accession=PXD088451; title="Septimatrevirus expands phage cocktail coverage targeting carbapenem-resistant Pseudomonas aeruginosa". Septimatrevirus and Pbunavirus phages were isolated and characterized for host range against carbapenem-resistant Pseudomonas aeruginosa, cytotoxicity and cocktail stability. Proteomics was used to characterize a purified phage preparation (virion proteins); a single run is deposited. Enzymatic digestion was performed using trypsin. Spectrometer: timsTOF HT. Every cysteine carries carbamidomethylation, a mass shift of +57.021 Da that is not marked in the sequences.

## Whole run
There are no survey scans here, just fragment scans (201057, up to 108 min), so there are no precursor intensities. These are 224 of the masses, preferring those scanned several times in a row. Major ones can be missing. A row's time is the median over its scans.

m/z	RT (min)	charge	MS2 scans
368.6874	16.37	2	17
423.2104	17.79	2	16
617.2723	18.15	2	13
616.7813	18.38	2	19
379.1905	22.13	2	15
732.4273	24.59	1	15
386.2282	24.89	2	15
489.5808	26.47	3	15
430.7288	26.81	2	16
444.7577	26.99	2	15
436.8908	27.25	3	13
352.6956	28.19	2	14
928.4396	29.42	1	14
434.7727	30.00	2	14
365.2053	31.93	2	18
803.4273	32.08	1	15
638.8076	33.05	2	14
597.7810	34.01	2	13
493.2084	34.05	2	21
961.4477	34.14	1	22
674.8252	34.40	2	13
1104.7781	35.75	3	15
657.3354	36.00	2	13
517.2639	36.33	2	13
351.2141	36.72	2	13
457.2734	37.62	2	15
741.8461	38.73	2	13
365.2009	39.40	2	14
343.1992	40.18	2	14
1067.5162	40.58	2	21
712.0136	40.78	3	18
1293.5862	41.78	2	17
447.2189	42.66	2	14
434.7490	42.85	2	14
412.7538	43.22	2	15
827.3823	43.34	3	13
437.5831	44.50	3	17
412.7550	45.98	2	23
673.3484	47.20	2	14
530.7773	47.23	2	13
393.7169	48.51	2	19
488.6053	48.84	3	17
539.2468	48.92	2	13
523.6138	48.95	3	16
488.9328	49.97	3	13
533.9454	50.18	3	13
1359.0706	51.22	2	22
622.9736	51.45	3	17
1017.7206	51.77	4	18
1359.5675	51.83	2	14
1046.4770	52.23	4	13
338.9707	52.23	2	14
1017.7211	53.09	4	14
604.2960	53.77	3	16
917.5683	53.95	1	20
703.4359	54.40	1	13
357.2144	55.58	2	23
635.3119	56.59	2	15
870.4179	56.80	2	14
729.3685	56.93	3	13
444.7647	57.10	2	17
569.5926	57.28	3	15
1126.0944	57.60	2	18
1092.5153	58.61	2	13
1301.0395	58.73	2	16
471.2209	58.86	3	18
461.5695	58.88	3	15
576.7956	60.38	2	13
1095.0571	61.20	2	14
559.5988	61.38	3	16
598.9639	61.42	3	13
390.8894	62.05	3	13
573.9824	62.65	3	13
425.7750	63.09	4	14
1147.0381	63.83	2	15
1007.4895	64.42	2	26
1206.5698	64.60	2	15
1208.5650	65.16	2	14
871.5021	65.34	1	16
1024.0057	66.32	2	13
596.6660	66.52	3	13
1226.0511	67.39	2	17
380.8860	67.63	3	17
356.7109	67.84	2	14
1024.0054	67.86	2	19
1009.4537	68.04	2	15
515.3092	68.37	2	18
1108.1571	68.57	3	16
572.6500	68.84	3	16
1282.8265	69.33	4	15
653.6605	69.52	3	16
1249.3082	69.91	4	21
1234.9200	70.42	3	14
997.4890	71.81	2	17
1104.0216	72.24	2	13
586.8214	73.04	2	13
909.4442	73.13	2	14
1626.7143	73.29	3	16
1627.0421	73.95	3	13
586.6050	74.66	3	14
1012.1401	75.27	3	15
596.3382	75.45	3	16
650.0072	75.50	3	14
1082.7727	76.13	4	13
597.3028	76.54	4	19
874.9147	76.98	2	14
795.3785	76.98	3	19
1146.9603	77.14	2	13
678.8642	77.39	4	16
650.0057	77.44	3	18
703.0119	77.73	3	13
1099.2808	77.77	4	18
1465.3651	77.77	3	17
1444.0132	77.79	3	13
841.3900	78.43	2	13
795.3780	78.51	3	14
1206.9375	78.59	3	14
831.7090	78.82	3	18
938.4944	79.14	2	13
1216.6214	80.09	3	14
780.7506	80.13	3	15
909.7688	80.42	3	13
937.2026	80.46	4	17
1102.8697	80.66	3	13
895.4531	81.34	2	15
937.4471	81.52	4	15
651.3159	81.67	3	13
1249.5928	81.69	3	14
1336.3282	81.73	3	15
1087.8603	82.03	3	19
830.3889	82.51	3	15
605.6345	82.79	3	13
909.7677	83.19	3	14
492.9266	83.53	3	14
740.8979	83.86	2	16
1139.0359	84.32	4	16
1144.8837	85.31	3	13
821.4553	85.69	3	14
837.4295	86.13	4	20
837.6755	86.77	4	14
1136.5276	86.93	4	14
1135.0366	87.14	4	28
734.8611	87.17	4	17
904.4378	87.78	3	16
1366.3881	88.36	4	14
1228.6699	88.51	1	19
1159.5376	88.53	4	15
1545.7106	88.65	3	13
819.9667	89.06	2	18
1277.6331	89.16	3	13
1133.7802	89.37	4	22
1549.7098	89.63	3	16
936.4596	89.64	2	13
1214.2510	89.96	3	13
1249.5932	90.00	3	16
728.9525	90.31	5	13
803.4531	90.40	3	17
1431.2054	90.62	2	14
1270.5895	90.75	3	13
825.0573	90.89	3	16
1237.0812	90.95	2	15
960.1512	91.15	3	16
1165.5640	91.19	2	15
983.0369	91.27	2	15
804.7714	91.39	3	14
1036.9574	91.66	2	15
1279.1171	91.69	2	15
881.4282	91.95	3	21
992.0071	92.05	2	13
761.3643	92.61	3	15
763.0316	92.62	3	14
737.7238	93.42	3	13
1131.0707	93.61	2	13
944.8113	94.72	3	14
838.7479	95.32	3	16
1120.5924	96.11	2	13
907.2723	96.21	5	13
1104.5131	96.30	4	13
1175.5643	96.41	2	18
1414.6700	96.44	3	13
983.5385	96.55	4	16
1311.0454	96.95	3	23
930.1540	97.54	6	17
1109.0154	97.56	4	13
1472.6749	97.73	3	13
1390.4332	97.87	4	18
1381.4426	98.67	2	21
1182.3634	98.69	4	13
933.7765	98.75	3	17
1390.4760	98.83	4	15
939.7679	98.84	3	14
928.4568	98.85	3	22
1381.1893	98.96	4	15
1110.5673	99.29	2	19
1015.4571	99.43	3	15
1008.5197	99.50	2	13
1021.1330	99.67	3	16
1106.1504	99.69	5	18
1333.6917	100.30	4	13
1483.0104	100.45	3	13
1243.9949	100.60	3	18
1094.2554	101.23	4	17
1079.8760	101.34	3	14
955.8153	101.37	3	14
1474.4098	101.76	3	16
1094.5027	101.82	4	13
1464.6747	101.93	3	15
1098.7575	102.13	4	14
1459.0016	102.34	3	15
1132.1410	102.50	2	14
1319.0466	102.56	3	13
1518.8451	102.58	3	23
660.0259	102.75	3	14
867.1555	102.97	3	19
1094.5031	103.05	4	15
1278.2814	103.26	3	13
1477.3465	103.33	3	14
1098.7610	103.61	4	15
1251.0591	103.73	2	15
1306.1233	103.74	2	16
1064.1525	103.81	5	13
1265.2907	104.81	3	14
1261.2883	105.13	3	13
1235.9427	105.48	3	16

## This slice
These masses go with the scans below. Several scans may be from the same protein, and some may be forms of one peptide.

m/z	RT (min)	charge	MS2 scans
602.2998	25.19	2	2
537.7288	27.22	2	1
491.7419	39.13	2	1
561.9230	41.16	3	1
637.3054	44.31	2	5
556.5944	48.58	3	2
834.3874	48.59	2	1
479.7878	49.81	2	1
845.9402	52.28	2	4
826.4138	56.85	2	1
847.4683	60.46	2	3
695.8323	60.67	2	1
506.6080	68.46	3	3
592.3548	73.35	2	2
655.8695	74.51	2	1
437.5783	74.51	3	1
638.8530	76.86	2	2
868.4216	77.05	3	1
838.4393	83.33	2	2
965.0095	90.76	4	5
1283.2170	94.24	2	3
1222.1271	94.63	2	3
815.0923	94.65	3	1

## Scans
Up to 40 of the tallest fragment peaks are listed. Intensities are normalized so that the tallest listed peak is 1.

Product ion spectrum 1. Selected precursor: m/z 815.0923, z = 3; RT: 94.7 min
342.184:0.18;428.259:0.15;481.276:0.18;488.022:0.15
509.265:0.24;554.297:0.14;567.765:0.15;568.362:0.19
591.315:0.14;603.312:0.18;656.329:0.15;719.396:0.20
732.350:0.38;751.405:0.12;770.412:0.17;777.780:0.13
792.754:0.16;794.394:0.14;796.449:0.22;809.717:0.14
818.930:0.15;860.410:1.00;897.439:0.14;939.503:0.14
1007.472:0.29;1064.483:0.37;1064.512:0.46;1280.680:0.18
Leading candidate: NLGGIALENGLEVVGFGAEEEGLR
Match confidence: fairly confident, 90%
Peak labels: 509.265 = b(6)-17 | 603.312 = y(5) | 732.350 = y(6) | 751.405 = b(8)-17 | 860.410 = y(8) | 939.503 = b(10) | 1007.472 = y(9) | 1064.512 = y(10) | 1280.680 = b(13)

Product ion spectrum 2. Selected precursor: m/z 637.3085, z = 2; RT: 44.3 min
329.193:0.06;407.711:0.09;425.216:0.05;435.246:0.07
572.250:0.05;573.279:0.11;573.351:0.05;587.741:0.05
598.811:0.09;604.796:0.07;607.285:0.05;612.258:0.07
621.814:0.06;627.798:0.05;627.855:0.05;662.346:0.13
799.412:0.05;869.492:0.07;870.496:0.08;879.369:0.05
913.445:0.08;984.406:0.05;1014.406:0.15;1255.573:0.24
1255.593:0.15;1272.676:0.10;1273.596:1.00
Leading candidate: GAMTNHWTDIK
Match confidence: confident, 99%
Peak labels: 573.279 = y(9)^2 | 612.258 = b(6) | 662.346 = y(5) | 799.412 = y(6) | 913.445 = y(7) | 1014.406 = b(9) | 1273.596 = p

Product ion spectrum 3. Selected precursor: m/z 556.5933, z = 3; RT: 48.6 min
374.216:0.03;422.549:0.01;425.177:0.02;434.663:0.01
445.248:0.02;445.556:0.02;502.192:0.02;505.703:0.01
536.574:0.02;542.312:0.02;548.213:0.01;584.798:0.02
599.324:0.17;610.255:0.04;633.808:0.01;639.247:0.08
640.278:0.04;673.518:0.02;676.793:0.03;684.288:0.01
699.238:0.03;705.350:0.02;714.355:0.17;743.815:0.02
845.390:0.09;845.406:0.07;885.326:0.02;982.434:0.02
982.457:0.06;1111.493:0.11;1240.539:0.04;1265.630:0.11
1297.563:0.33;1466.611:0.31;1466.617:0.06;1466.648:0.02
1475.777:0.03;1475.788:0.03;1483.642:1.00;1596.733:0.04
Leading candidate: AIWGEEHMDGPAQAR
Match confidence: confident, 99%
From: Terminase small subunit (A0A6M4B776, Pseudomonas phage Epa15)
Peak labels: 374.216 = y(3) | 445.248 = y(4) | 502.192 = int(WGEE) | 542.312 = y(5) | 599.324 = y(6) | 640.278 = y(12)-18^2 | 714.355 = y(7) | 845.390 = y(8) | 982.457 = y(9) | 1111.493 = y(10) | 1240.539 = y(11) | 1297.563 = y(12) | 1466.611 = y(13)-17 | 1483.642 = y(13) | 1596.733 = y(14)

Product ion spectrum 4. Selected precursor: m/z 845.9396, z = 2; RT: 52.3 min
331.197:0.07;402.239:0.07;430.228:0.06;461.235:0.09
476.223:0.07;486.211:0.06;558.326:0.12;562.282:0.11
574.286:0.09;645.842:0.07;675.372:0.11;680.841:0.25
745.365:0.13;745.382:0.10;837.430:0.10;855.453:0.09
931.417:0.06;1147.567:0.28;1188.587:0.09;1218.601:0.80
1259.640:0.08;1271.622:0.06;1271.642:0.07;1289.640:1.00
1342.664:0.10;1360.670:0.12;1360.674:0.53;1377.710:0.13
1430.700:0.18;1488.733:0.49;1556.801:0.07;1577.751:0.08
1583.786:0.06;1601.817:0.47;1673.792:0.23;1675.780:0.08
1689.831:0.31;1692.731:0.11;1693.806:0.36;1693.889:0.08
Leading candidate: TVSAAKPAEYEAAAQIA
Match confidence: confident, 99%
Peak labels: 331.197 = y(3) | 402.239 = y(4) | 430.228 = b(5) | 558.326 = b(6) | 574.286 = b(11)^2 | 680.841 = b(14)^2 | 837.430 = p-17^2 | 855.453 = b(9) | 1147.567 = b(11) | 1218.601 = b(12) | 1271.622 = b(13)-18 | 1289.640 = b(13) | 1342.664 = b(14)-18 | 1360.674 = b(14) | 1488.733 = b(15) | 1601.817 = b(16)

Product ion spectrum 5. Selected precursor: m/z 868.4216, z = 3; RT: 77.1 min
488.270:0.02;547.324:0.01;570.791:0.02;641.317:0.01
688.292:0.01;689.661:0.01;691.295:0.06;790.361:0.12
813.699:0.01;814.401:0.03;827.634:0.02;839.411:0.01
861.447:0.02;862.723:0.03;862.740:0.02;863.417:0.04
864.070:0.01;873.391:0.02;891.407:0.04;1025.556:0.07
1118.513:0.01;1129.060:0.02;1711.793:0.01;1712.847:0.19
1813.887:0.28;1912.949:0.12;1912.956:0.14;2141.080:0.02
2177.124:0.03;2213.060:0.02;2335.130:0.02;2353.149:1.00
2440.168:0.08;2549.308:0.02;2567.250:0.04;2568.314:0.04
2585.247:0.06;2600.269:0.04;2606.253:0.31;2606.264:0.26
Leading candidate: YSPDDLVTPQEFADPHFAAINQK
Match confidence: fairly confident, 90%
From: Terminase small subunit (A0A6M4B776, Pseudomonas phage Epa15)
Peak labels: 570.791 = y(10)^2 | 641.317 = int(PDDLVT) | 688.292 = int(PQEFAD) | 691.295 = b(6) | 790.361 = b(7) | 862.740 = p-17^3 | 863.417 = a(8) | 873.391 = b(8)-18 | 891.407 = b(8) | 1025.556 = y(9) | 1712.847 = y(15) | 1813.887 = y(16) | 1912.956 = y(17) | 2141.080 = y(19) | 2335.130 = y(21)-18 | 2353.149 = y(21) | 2440.168 = y(22)

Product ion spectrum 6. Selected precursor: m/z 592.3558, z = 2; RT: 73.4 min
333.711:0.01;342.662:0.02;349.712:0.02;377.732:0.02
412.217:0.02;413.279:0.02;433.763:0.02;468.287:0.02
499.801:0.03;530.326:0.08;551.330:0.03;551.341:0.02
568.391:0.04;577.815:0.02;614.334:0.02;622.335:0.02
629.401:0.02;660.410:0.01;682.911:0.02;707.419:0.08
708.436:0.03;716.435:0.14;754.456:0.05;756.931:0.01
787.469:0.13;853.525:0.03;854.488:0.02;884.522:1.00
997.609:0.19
Leading candidate: SVLPASVLLER
Match confidence: confident, 99%
Peak labels: 349.712 = y(6)-18^2 | 413.279 = int(SVLL) | 433.763 = y(8)-18^2 | 468.287 = b(5) | 530.326 = y(4) | 629.401 = y(5) | 716.435 = y(6) | 787.469 = y(7) | 884.522 = y(8) | 997.609 = y(9)

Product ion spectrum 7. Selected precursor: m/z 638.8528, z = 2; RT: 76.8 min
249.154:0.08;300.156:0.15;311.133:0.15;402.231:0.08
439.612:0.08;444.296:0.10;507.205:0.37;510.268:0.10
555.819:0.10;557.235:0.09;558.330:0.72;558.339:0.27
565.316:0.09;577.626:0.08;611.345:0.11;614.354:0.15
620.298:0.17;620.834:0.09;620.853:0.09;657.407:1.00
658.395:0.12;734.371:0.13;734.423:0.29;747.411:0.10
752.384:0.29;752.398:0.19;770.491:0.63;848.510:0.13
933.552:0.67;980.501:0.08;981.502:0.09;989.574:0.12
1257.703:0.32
Leading candidate: DDIYLVNVIGR
Match confidence: confident, 99%
Peak labels: 444.296 = y(4) | 507.205 = b(4) | 558.339 = y(5) | 620.298 = b(5) | 657.407 = y(6) | 770.491 = y(7) | 933.552 = y(8)

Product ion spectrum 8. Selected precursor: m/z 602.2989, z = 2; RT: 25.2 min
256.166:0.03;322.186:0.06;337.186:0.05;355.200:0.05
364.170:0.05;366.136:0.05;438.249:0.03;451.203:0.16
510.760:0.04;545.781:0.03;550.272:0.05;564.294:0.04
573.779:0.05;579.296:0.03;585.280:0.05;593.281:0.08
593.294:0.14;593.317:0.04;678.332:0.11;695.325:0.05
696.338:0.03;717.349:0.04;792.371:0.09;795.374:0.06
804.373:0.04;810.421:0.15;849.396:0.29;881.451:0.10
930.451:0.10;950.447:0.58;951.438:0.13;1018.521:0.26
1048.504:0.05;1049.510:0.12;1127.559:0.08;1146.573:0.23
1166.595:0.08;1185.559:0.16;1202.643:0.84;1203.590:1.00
Leading candidate: GPVTGNNISHAH
Match confidence: confident, 99%
Peak labels: 337.186 = b(4)-18 | 355.200 = b(4) | 364.170 = y(3) | 451.203 = y(4) | 564.294 = y(5) | 573.779 = y(11)^2 | 593.294 = p-18^2 | 678.332 = y(6) | 792.371 = y(7) | 849.396 = y(8) | 950.447 = y(9) | 1048.504 = b(11) | 1049.510 = y(10) | 1146.573 = y(11) | 1203.590 = p

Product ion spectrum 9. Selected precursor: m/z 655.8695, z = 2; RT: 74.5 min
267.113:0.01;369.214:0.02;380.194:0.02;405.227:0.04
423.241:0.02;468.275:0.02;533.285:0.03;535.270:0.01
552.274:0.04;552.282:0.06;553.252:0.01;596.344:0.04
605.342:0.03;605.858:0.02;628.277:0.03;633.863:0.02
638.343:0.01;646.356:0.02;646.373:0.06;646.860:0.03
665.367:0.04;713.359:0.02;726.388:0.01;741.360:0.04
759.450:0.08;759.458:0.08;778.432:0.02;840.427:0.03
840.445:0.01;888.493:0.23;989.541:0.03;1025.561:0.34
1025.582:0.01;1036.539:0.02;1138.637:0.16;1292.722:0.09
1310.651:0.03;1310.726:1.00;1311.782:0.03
Leading candidate: TALHELLQMVR
Match confidence: confident, 99%
From: Terminase small subunit (A0A6M4B776, Pseudomonas phage Epa15)
Peak labels: 380.194 = int(LHE) | 405.227 = y(3) | 423.241 = b(4) | 533.285 = y(4) | 552.274 = b(5) | 596.344 = y(10)-18^2 | 605.342 = y(10)^2 | 646.373 = y(5) | 646.860 = p-18^2 | 665.367 = b(6) | 759.458 = y(6) | 778.432 = b(7) | 888.493 = y(7) | 1025.561 = y(8) | 1138.637 = y(9) | 1310.726 = p

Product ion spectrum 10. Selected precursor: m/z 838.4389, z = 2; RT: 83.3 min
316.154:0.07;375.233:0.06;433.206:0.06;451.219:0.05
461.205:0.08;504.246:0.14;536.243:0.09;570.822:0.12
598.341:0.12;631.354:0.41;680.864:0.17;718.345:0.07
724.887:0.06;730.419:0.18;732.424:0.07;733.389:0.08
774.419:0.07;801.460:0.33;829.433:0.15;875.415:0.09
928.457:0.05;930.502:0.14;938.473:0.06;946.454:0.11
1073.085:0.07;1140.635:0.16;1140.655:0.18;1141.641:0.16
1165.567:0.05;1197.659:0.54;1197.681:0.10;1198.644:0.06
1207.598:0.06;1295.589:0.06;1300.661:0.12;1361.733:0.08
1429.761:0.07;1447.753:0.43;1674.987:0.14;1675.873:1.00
Leading candidate: EVSYGPLEAVGQALSR
Match confidence: confident, 99%
Peak labels: 316.154 = b(3) | 375.233 = y(3) | 461.205 = b(4)-18 | 536.243 = b(5) | 570.822 = y(11)^2 | 631.354 = y(6) | 680.864 = y(13)^2 | 730.419 = y(7) | 801.460 = y(8) | 829.433 = p-18^2 | 875.415 = b(8) | 930.502 = y(9) | 946.454 = b(9) | 1140.635 = y(11) | 1141.641 = y(11) M+1 | 1197.659 = y(12) | 1447.753 = y(14) | 1675.873 = p

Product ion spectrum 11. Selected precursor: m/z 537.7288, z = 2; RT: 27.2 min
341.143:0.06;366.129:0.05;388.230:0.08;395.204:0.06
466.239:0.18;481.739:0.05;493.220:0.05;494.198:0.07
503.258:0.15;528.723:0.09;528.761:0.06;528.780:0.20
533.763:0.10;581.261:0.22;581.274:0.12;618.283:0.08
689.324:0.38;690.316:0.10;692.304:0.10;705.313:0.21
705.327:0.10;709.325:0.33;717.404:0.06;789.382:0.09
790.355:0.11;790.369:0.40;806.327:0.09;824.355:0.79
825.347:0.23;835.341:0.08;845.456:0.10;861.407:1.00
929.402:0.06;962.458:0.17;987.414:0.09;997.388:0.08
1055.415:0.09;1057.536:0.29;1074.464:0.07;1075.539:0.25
Leading candidate: SYDQDAGYR
Match confidence: confident, 99%
Peak labels: 366.129 = b(3) | 395.204 = y(3) | 466.239 = y(4) | 528.723 = p-18^2 | 581.261 = y(5) | 692.304 = y(6)-17 | 709.325 = y(6) | 824.355 = y(7) | 987.414 = y(8)

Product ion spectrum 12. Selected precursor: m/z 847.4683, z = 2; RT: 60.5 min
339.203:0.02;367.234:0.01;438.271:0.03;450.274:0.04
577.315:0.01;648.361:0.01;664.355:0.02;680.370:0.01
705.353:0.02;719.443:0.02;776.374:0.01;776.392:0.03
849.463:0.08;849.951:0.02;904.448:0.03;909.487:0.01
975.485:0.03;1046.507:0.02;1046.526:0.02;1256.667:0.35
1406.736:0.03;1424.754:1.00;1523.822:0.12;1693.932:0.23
Leading candidate: VAVPAPLAAQAETATQR
Match confidence: confident, 99%
Peak labels: 339.203 = int(AVPA) | 367.234 = b(4) | 438.271 = b(5) | 450.274 = int(PAPLA) | 664.355 = y(13)^2 | 705.353 = y(6) | 719.443 = b(8) | 776.392 = y(7) | 904.448 = y(8) | 975.485 = y(9) | 1046.526 = y(10) | 1256.667 = y(12) | 1406.736 = y(14)-18 | 1424.754 = y(14) | 1523.822 = y(15) | 1693.932 = p

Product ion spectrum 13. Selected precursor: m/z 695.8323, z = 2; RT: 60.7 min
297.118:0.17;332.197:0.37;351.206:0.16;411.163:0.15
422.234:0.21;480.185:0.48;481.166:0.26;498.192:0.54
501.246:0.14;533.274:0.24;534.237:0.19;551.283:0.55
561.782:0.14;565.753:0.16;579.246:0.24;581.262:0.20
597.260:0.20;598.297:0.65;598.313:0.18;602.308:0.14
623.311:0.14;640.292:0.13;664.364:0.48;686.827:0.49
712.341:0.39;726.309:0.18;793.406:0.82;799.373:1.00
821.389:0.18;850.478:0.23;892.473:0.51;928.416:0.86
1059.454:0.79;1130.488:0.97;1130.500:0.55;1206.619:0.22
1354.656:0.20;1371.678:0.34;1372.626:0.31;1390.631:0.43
Leading candidate: IFAMESNPYYR
Match confidence: confident, 99%
From: Terminase small subunit (A0A6M4B776, Pseudomonas phage Epa15)
Peak labels: 332.197 = b(3) | 501.246 = y(3) | 565.753 = y(9)^2 | 598.297 = y(4) | 686.827 = p-18^2 | 712.341 = y(5) | 799.373 = y(6) | 928.416 = y(7) | 1059.454 = y(8) | 1130.488 = y(9)

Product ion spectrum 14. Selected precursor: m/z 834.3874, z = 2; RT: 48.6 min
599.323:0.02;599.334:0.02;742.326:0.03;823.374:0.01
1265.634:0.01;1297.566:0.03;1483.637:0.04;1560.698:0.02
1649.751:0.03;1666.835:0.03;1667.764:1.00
The same neutral mass as scan 3, at another charge and at about the same time. Shared peaks include that scan's y(6), y(12) and y(13).
Leading candidate: AIWGEEHMDGPAQAR
Match confidence: fairly confident, 90%
From: Terminase small subunit (A0A6M4B776, Pseudomonas phage Epa15)
Peak labels: 599.323 = y(6) | 742.326 = y(13)^2 | 823.374 = b(7) | 1297.566 = y(12) | 1483.637 = y(13) | 1667.764 = p

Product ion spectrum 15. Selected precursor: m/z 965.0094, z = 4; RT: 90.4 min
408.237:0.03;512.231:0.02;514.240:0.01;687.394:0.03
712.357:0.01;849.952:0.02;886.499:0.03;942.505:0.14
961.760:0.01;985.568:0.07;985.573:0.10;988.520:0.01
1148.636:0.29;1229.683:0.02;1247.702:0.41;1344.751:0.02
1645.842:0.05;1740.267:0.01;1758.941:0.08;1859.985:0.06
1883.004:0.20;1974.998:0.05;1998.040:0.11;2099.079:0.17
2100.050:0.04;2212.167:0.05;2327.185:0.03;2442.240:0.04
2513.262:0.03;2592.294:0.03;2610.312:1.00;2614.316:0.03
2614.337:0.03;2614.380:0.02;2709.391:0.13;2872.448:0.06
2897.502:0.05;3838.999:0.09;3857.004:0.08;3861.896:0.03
Leading candidate: KGSITSIQAVYVPADDLTDPSPATTFAHLDATVVLSR
Match confidence: fairly confident, 90%
Peak labels: 408.237 = b(8)^2 | 687.394 = b(7) | 849.952 = y(16)^2 | 886.499 = b(9) | 985.568 = b(10) | 1148.636 = b(11) | 1229.683 = b(12)-18 | 1247.702 = b(12) | 1344.751 = b(13) | 1645.842 = b(16) | 1758.941 = b(17) | 1859.985 = b(18) | 1883.004 = y(18) | 1974.998 = b(19) | 1998.040 = y(19) | 2099.079 = y(20) | 2212.167 = y(21) | 2327.185 = b(23) | 2442.240 = y(23) | 2513.262 = y(24) | 2592.294 = y(25)-18 | 2610.312 = y(25) | 2709.391 = y(26) | 2872.448 = y(27) | 3857.004 = p

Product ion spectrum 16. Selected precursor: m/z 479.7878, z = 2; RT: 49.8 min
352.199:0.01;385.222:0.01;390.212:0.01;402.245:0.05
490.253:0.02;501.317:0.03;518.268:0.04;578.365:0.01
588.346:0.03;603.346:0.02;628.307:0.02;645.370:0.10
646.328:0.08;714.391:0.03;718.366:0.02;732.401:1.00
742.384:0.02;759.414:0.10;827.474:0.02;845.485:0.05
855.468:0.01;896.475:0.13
Leading candidate: LISGSVLGGR
Match confidence: confident, 99%
Peak labels: 385.222 = y(4)-17 | 402.245 = y(4) | 501.317 = y(5) | 588.346 = y(6) | 645.370 = y(7) | 714.391 = y(8)-18 | 732.401 = y(8) | 827.474 = y(9)-18 | 845.485 = y(9)
Likely interfering peptide: TILITHLQQTNR/3 at m/z 479.95, with 390.212 = y(3) | 518.268 = y(4) | 646.328 = y(5) | 759.414 = y(6) | 896.475 = y(7)

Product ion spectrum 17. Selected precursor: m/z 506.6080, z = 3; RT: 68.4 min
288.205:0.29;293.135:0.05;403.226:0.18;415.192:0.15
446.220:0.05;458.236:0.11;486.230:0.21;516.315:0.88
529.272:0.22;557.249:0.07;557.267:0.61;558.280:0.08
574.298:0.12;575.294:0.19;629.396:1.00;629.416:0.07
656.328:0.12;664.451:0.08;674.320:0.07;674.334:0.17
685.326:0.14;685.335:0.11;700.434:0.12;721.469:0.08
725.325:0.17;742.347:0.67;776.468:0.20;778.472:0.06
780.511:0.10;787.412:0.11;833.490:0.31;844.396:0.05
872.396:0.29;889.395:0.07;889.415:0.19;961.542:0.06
Leading candidate: REEAAQGFILDLR
Match confidence: confident, 99%
Peak labels: 288.205 = y(2) | 403.226 = y(3) | 415.192 = b(3) | 458.236 = a(4) | 486.230 = b(4) | 516.315 = y(4) | 529.272 = a(5) | 557.267 = b(5) | 629.396 = y(5) | 685.326 = b(6) | 725.325 = b(7)-17 | 742.347 = b(7) | 776.468 = y(6) | 833.490 = y(7) | 872.396 = b(8)-17 | 889.415 = b(8) | 961.542 = y(8)

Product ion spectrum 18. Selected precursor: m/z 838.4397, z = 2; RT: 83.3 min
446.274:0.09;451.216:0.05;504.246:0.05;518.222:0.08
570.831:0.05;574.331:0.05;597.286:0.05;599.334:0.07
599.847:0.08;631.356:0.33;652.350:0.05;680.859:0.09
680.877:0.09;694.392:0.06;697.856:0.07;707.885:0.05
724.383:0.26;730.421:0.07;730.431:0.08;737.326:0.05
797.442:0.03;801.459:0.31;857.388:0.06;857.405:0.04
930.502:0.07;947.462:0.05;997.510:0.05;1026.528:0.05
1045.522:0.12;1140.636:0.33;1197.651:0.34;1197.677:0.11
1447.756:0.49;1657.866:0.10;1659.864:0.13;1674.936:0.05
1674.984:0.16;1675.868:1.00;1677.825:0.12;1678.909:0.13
The same precursor as scan 10 and at about the same time. Shared peaks include scan 10's y(6), y(7), y(8), y(9), y(11), y(12), y(13)^2 and y(14).
Leading candidate: EVSYGPLEAVGQALSR
Match confidence: confident, 99%
Peak labels: 446.274 = y(4) | 518.222 = b(5)-18 | 574.331 = y(5) | 599.334 = y(12)^2 | 631.356 = y(6) | 680.859 = y(13)^2 | 724.383 = y(14)^2 | 730.421 = y(7) | 801.459 = y(8) | 857.405 = b(8)-18 | 930.502 = y(9) | 1045.522 = b(10) | 1140.636 = y(11) | 1197.651 = y(12) | 1447.756 = y(14) | 1675.868 = p

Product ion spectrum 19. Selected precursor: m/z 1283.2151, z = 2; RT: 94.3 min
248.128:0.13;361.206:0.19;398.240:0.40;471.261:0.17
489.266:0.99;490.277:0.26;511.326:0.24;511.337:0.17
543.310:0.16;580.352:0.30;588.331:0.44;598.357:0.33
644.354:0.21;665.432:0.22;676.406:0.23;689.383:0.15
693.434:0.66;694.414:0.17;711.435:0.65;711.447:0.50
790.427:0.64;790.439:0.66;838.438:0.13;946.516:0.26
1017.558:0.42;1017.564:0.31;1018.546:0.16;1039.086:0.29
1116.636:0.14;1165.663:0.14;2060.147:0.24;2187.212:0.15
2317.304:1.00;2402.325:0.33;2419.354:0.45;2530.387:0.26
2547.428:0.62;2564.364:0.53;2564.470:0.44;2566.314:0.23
Leading candidate: IVNAISLPAQSAGNLVAGVTTVQLTQ
Match confidence: leaning, 75%
Peak labels: 248.128 = y(2) | 361.206 = y(3) | 398.240 = b(4) | 471.261 = y(4)-18 | 489.266 = y(4) | 511.326 = b(5) | 580.352 = b(6)-18 | 588.331 = y(5) | 598.357 = b(6) | 689.383 = y(6) | 693.434 = b(7)-18 | 694.414 = b(7)-17 | 711.435 = b(7) | 790.427 = y(7) | 946.516 = y(9) | 1017.558 = y(10) | 1116.636 = y(11) | 1165.663 = b(12) | 2060.147 = b(22)-17 | 2187.212 = b(23)-18 | 2402.325 = b(25)-17 | 2419.354 = b(25)

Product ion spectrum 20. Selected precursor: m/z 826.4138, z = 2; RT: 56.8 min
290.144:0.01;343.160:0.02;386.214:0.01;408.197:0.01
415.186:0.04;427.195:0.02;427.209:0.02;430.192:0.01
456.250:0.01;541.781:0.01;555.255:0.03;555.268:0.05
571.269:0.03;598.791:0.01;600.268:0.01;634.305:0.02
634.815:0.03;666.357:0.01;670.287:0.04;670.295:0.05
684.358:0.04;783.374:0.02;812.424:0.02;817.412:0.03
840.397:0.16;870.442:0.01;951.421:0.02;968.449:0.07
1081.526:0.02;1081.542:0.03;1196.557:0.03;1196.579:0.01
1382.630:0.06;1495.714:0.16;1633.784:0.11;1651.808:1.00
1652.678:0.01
Leading candidate: GVIDADLQGLDQHDR
Match confidence: confident, 99%
Peak labels: 290.144 = y(2) | 427.209 = y(3) | 456.250 = b(5) | 555.268 = y(4) | 571.269 = b(6) | 598.791 = y(10)^2 | 634.305 = y(11)^2 | 666.357 = b(7)-18 | 670.287 = y(5) | 684.358 = b(7) | 783.374 = y(6) | 812.424 = b(8) | 817.412 = p-18^2 | 840.397 = y(7) | 951.421 = y(8)-17 | 968.449 = y(8) | 1081.542 = y(9) | 1196.557 = y(10) | 1382.630 = y(12) | 1495.714 = y(13) | 1651.808 = p

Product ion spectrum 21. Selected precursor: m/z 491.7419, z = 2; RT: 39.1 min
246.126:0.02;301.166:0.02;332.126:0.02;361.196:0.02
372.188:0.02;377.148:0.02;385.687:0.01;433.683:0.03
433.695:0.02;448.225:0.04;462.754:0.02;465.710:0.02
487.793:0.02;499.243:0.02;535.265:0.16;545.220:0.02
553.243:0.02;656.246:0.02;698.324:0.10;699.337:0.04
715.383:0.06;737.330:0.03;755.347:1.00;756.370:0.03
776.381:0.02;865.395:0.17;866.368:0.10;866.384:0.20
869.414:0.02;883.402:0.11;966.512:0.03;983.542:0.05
Leading candidate: VQGYSSWR
Match confidence: confident, 99%
From: Terminase small subunit (A0A6M4B776, Pseudomonas phage Epa15)
Peak labels: 361.196 = y(2) | 433.695 = y(7)-17^2 | 448.225 = b(4) | 535.265 = y(4) | 698.324 = y(5) | 737.330 = y(6)-18 | 755.347 = y(6) | 865.395 = y(7)-18 | 866.384 = y(7)-17 | 883.402 = y(7)

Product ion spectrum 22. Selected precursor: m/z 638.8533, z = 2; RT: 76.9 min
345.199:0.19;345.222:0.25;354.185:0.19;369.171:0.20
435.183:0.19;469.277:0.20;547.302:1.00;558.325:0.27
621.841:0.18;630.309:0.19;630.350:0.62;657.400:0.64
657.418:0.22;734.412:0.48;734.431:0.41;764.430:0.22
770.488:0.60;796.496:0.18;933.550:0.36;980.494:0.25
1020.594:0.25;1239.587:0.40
The same precursor as scan 7 and at about the same time. The peaks in common include scan 7's y(5), y(6), y(7) and y(8).
Leading candidate: DDIYLVNVIGR
Match confidence: confident, 99%
Peak labels: 345.222 = y(3) | 558.325 = y(5) | 657.400 = y(6) | 770.488 = y(7) | 933.550 = y(8)

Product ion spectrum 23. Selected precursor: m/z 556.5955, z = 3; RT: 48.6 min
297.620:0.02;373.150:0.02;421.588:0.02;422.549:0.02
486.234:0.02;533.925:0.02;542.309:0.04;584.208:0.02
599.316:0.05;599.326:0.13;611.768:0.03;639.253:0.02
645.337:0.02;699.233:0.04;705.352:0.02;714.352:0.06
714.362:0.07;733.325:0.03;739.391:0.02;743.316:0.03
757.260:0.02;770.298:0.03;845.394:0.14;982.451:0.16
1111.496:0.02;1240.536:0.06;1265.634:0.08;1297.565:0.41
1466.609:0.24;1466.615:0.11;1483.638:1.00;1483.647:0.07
The same neutral mass as scan 14, in a different charge state and at about the same time. Shared peaks include scan 14's y(6), y(12) and y(13).
Leading candidate: AIWGEEHMDGPAQAR
Match confidence: confident, 99%
From: Terminase small subunit (A0A6M4B776, Pseudomonas phage Epa15)
Peak labels: 373.150 = int(WGE) | 486.234 = int(IWGE) | 542.309 = y(5) | 599.326 = y(6) | 611.768 = y(11)-18^2 | 714.352 = y(7) | 845.394 = y(8) | 982.451 = y(9) | 1111.496 = y(10) | 1240.536 = y(11) | 1297.565 = y(12) | 1466.609 = y(13)-17 | 1483.638 = y(13)

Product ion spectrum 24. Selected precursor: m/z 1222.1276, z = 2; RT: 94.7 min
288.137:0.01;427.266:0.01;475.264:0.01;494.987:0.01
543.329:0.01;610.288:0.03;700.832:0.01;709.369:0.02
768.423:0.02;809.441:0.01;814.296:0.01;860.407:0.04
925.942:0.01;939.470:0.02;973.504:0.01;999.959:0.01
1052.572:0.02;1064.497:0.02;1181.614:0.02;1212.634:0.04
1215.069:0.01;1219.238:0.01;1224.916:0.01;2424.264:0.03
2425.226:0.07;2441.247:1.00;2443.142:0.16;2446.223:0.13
Leading candidate: NLGGIALENGLEVVGFGAEEEGLR
Match confidence: tentative, 60%
Peak labels: 768.423 = b(8) | 860.407 = y(8) | 1052.572 = b(11) | 1064.497 = y(10) | 1181.614 = b(12)

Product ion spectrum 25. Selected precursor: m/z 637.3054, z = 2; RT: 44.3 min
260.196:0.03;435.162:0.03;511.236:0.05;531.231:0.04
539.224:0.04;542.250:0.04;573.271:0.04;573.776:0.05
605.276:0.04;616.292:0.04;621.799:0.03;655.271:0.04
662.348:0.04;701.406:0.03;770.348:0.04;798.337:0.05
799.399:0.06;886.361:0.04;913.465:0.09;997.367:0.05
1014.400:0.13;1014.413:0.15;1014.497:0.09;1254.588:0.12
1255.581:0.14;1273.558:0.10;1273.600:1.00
The same precursor as scan 2 and at about the same time. Shared peaks include that scan's b(9), y(5), y(6), y(7) and y(9)^2.
Leading candidate: GAMTNHWTDIK
Match confidence: confident, 99%
Peak labels: 260.196 = y(2) | 573.271 = y(9)^2 | 573.776 = y(9)^2 M+1 | 662.348 = y(5) | 798.337 = b(7) | 799.399 = y(6) | 913.465 = y(7) | 997.367 = b(9)-17 | 1014.413 = b(9) | 1014.497 = y(8) | 1273.600 = p

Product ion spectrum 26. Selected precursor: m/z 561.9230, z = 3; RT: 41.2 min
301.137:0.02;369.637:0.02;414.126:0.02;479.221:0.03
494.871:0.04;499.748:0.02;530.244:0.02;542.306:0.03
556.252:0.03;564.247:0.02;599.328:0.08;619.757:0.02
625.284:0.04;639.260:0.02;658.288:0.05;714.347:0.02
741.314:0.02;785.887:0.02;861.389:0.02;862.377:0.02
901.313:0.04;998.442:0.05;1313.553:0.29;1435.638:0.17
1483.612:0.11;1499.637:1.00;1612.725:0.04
Against scan 23, this peptide measures about 15.98 Da heavier. Shared peaks include that scan's y(5), y(6) and y(7). Shifted by that mass: scan 23's y(8) to 861.389, y(9) to 998.442, y(12) to 1313.553, y(13) to 1499.637.
Leading candidate: AIWGEEHM[+15.9949]DGPAQAR
Match confidence: confident, 99%
From: Terminase small subunit (A0A6M4B776, Pseudomonas phage Epa15)
Peak labels: 542.306 = y(5) | 556.252 = p-17^3 | 564.247 = y(10)^2 | 599.328 = y(6) | 619.757 = y(11)-18^2 | 714.347 = y(7) | 741.314 = y(13)-18^2 | 861.389 = y(8) | 998.442 = y(9) | 1313.553 = y(12) | 1435.638 = y(13)-64 | 1499.637 = y(13) | 1612.725 = y(14)

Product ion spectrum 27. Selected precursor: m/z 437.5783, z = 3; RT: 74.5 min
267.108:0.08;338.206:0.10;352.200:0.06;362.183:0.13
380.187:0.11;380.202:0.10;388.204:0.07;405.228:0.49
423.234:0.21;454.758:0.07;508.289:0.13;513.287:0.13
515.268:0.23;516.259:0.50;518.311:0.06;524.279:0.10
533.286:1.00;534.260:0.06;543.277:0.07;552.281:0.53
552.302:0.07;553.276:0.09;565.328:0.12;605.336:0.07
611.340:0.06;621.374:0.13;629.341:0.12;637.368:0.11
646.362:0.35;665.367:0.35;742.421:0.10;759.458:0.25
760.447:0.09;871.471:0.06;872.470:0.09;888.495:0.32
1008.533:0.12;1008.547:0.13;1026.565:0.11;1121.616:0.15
Same neutral mass as scan 9, at another charge and at about the same time. Shared peaks include that scan's b(5), b(6), y(3), y(4), y(5), y(6), y(7) and y(10)^2.
Leading candidate: TALHELLQMVR
Match confidence: confident, 99%
From: Terminase small subunit (A0A6M4B776, Pseudomonas phage Epa15)
Peak labels: 267.108 = int(HE) | 388.204 = y(3)-17 | 405.228 = y(3) | 423.234 = b(4) | 513.287 = y(8)^2 | 516.259 = y(4)-17 | 533.286 = y(4) | 534.260 = b(5)-18 | 552.281 = b(5) | 605.336 = y(10)^2 | 629.341 = y(5)-17 | 637.368 = a(6) | 646.362 = y(5) | 665.367 = b(6) | 742.421 = y(6)-17 | 759.458 = y(6) | 760.447 = b(7)-18 | 871.471 = y(7)-17 | 888.495 = y(7) | 1008.533 = y(8)-17 | 1121.616 = y(9)-17

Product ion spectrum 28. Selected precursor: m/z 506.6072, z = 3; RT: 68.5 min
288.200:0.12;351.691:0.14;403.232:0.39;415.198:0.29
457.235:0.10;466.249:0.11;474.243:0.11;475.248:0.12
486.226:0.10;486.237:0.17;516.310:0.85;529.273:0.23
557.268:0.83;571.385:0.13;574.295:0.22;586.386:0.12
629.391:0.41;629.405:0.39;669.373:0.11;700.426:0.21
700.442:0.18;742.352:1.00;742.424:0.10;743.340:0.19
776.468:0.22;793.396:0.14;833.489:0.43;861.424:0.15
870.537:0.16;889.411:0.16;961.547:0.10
Same precursor as scan 17 and at about the same time. Shared peaks include scan 17's b(8), y(2), y(3), y(4), y(5), y(6), y(7) and y(8).
Leading candidate: REEAAQGFILDLR
Match confidence: confident, 99%
Peak labels: 288.200 = y(2) | 403.232 = y(3) | 415.198 = b(3) | 486.226 = b(4) | 516.310 = y(4) | 529.273 = a(5) | 557.268 = b(5) | 629.405 = y(5) | 742.352 = b(7) | 776.468 = y(6) | 833.489 = y(7) | 861.424 = a(8) | 889.411 = b(8) | 961.547 = y(8)

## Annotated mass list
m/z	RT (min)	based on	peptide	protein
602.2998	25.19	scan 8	GPVTGNNISHAH	-
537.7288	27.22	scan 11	SYDQDAGYR	-
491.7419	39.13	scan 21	VQGYSSWR	Terminase small subunit (A0A6M4B776)
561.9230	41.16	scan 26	AIWGEEHM[+15.9949]DGPAQAR	Terminase small subunit (A0A6M4B776)
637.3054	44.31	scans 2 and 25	GAMTNHWTDIK	-
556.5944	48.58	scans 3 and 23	AIWGEEHMDGPAQAR	Terminase small subunit (A0A6M4B776)
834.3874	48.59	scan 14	AIWGEEHMDGPAQAR	Terminase small subunit (A0A6M4B776)
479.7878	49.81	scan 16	LISGSVLGGR	-
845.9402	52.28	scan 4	TVSAAKPAEYEAAAQIA	-
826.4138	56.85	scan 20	GVIDADLQGLDQHDR	-
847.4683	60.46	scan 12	VAVPAPLAAQAETATQR	-
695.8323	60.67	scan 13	IFAMESNPYYR	Terminase small subunit (A0A6M4B776)
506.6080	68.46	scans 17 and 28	REEAAQGFILDLR	-
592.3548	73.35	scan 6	SVLPASVLLER	-
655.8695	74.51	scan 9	TALHELLQMVR	Terminase small subunit (A0A6M4B776)
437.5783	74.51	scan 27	TALHELLQMVR	Terminase small subunit (A0A6M4B776)
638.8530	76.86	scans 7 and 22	DDIYLVNVIGR	-
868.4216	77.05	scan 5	YSPDDLVTPQEFADPHFAAINQK	Terminase small subunit (A0A6M4B776)
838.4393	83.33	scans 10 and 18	EVSYGPLEAVGQALSR	-
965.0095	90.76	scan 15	KGSITSIQAVYVPADDLTDPSPATTFAHLDATVVLSR	-
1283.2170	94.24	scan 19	IVNAISLPAQSAGNLVAGVTTVQLTQ (uncertain)	-
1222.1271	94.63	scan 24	NLGGIALENGLEVVGFGAEEEGLR (uncertain)	-
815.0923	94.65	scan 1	NLGGIALENGLEVVGFGAEEEGLR	-

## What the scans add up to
- Scans 3, 5, 9, 13, 14, 21, 23, 26 and 27: 5 peptides of Terminase small subunit (A0A6M4B776, Pseudomonas phage Epa15). These scans cover residues 5-27, 37-44, 48-73 and 93-103 of its 189 residues.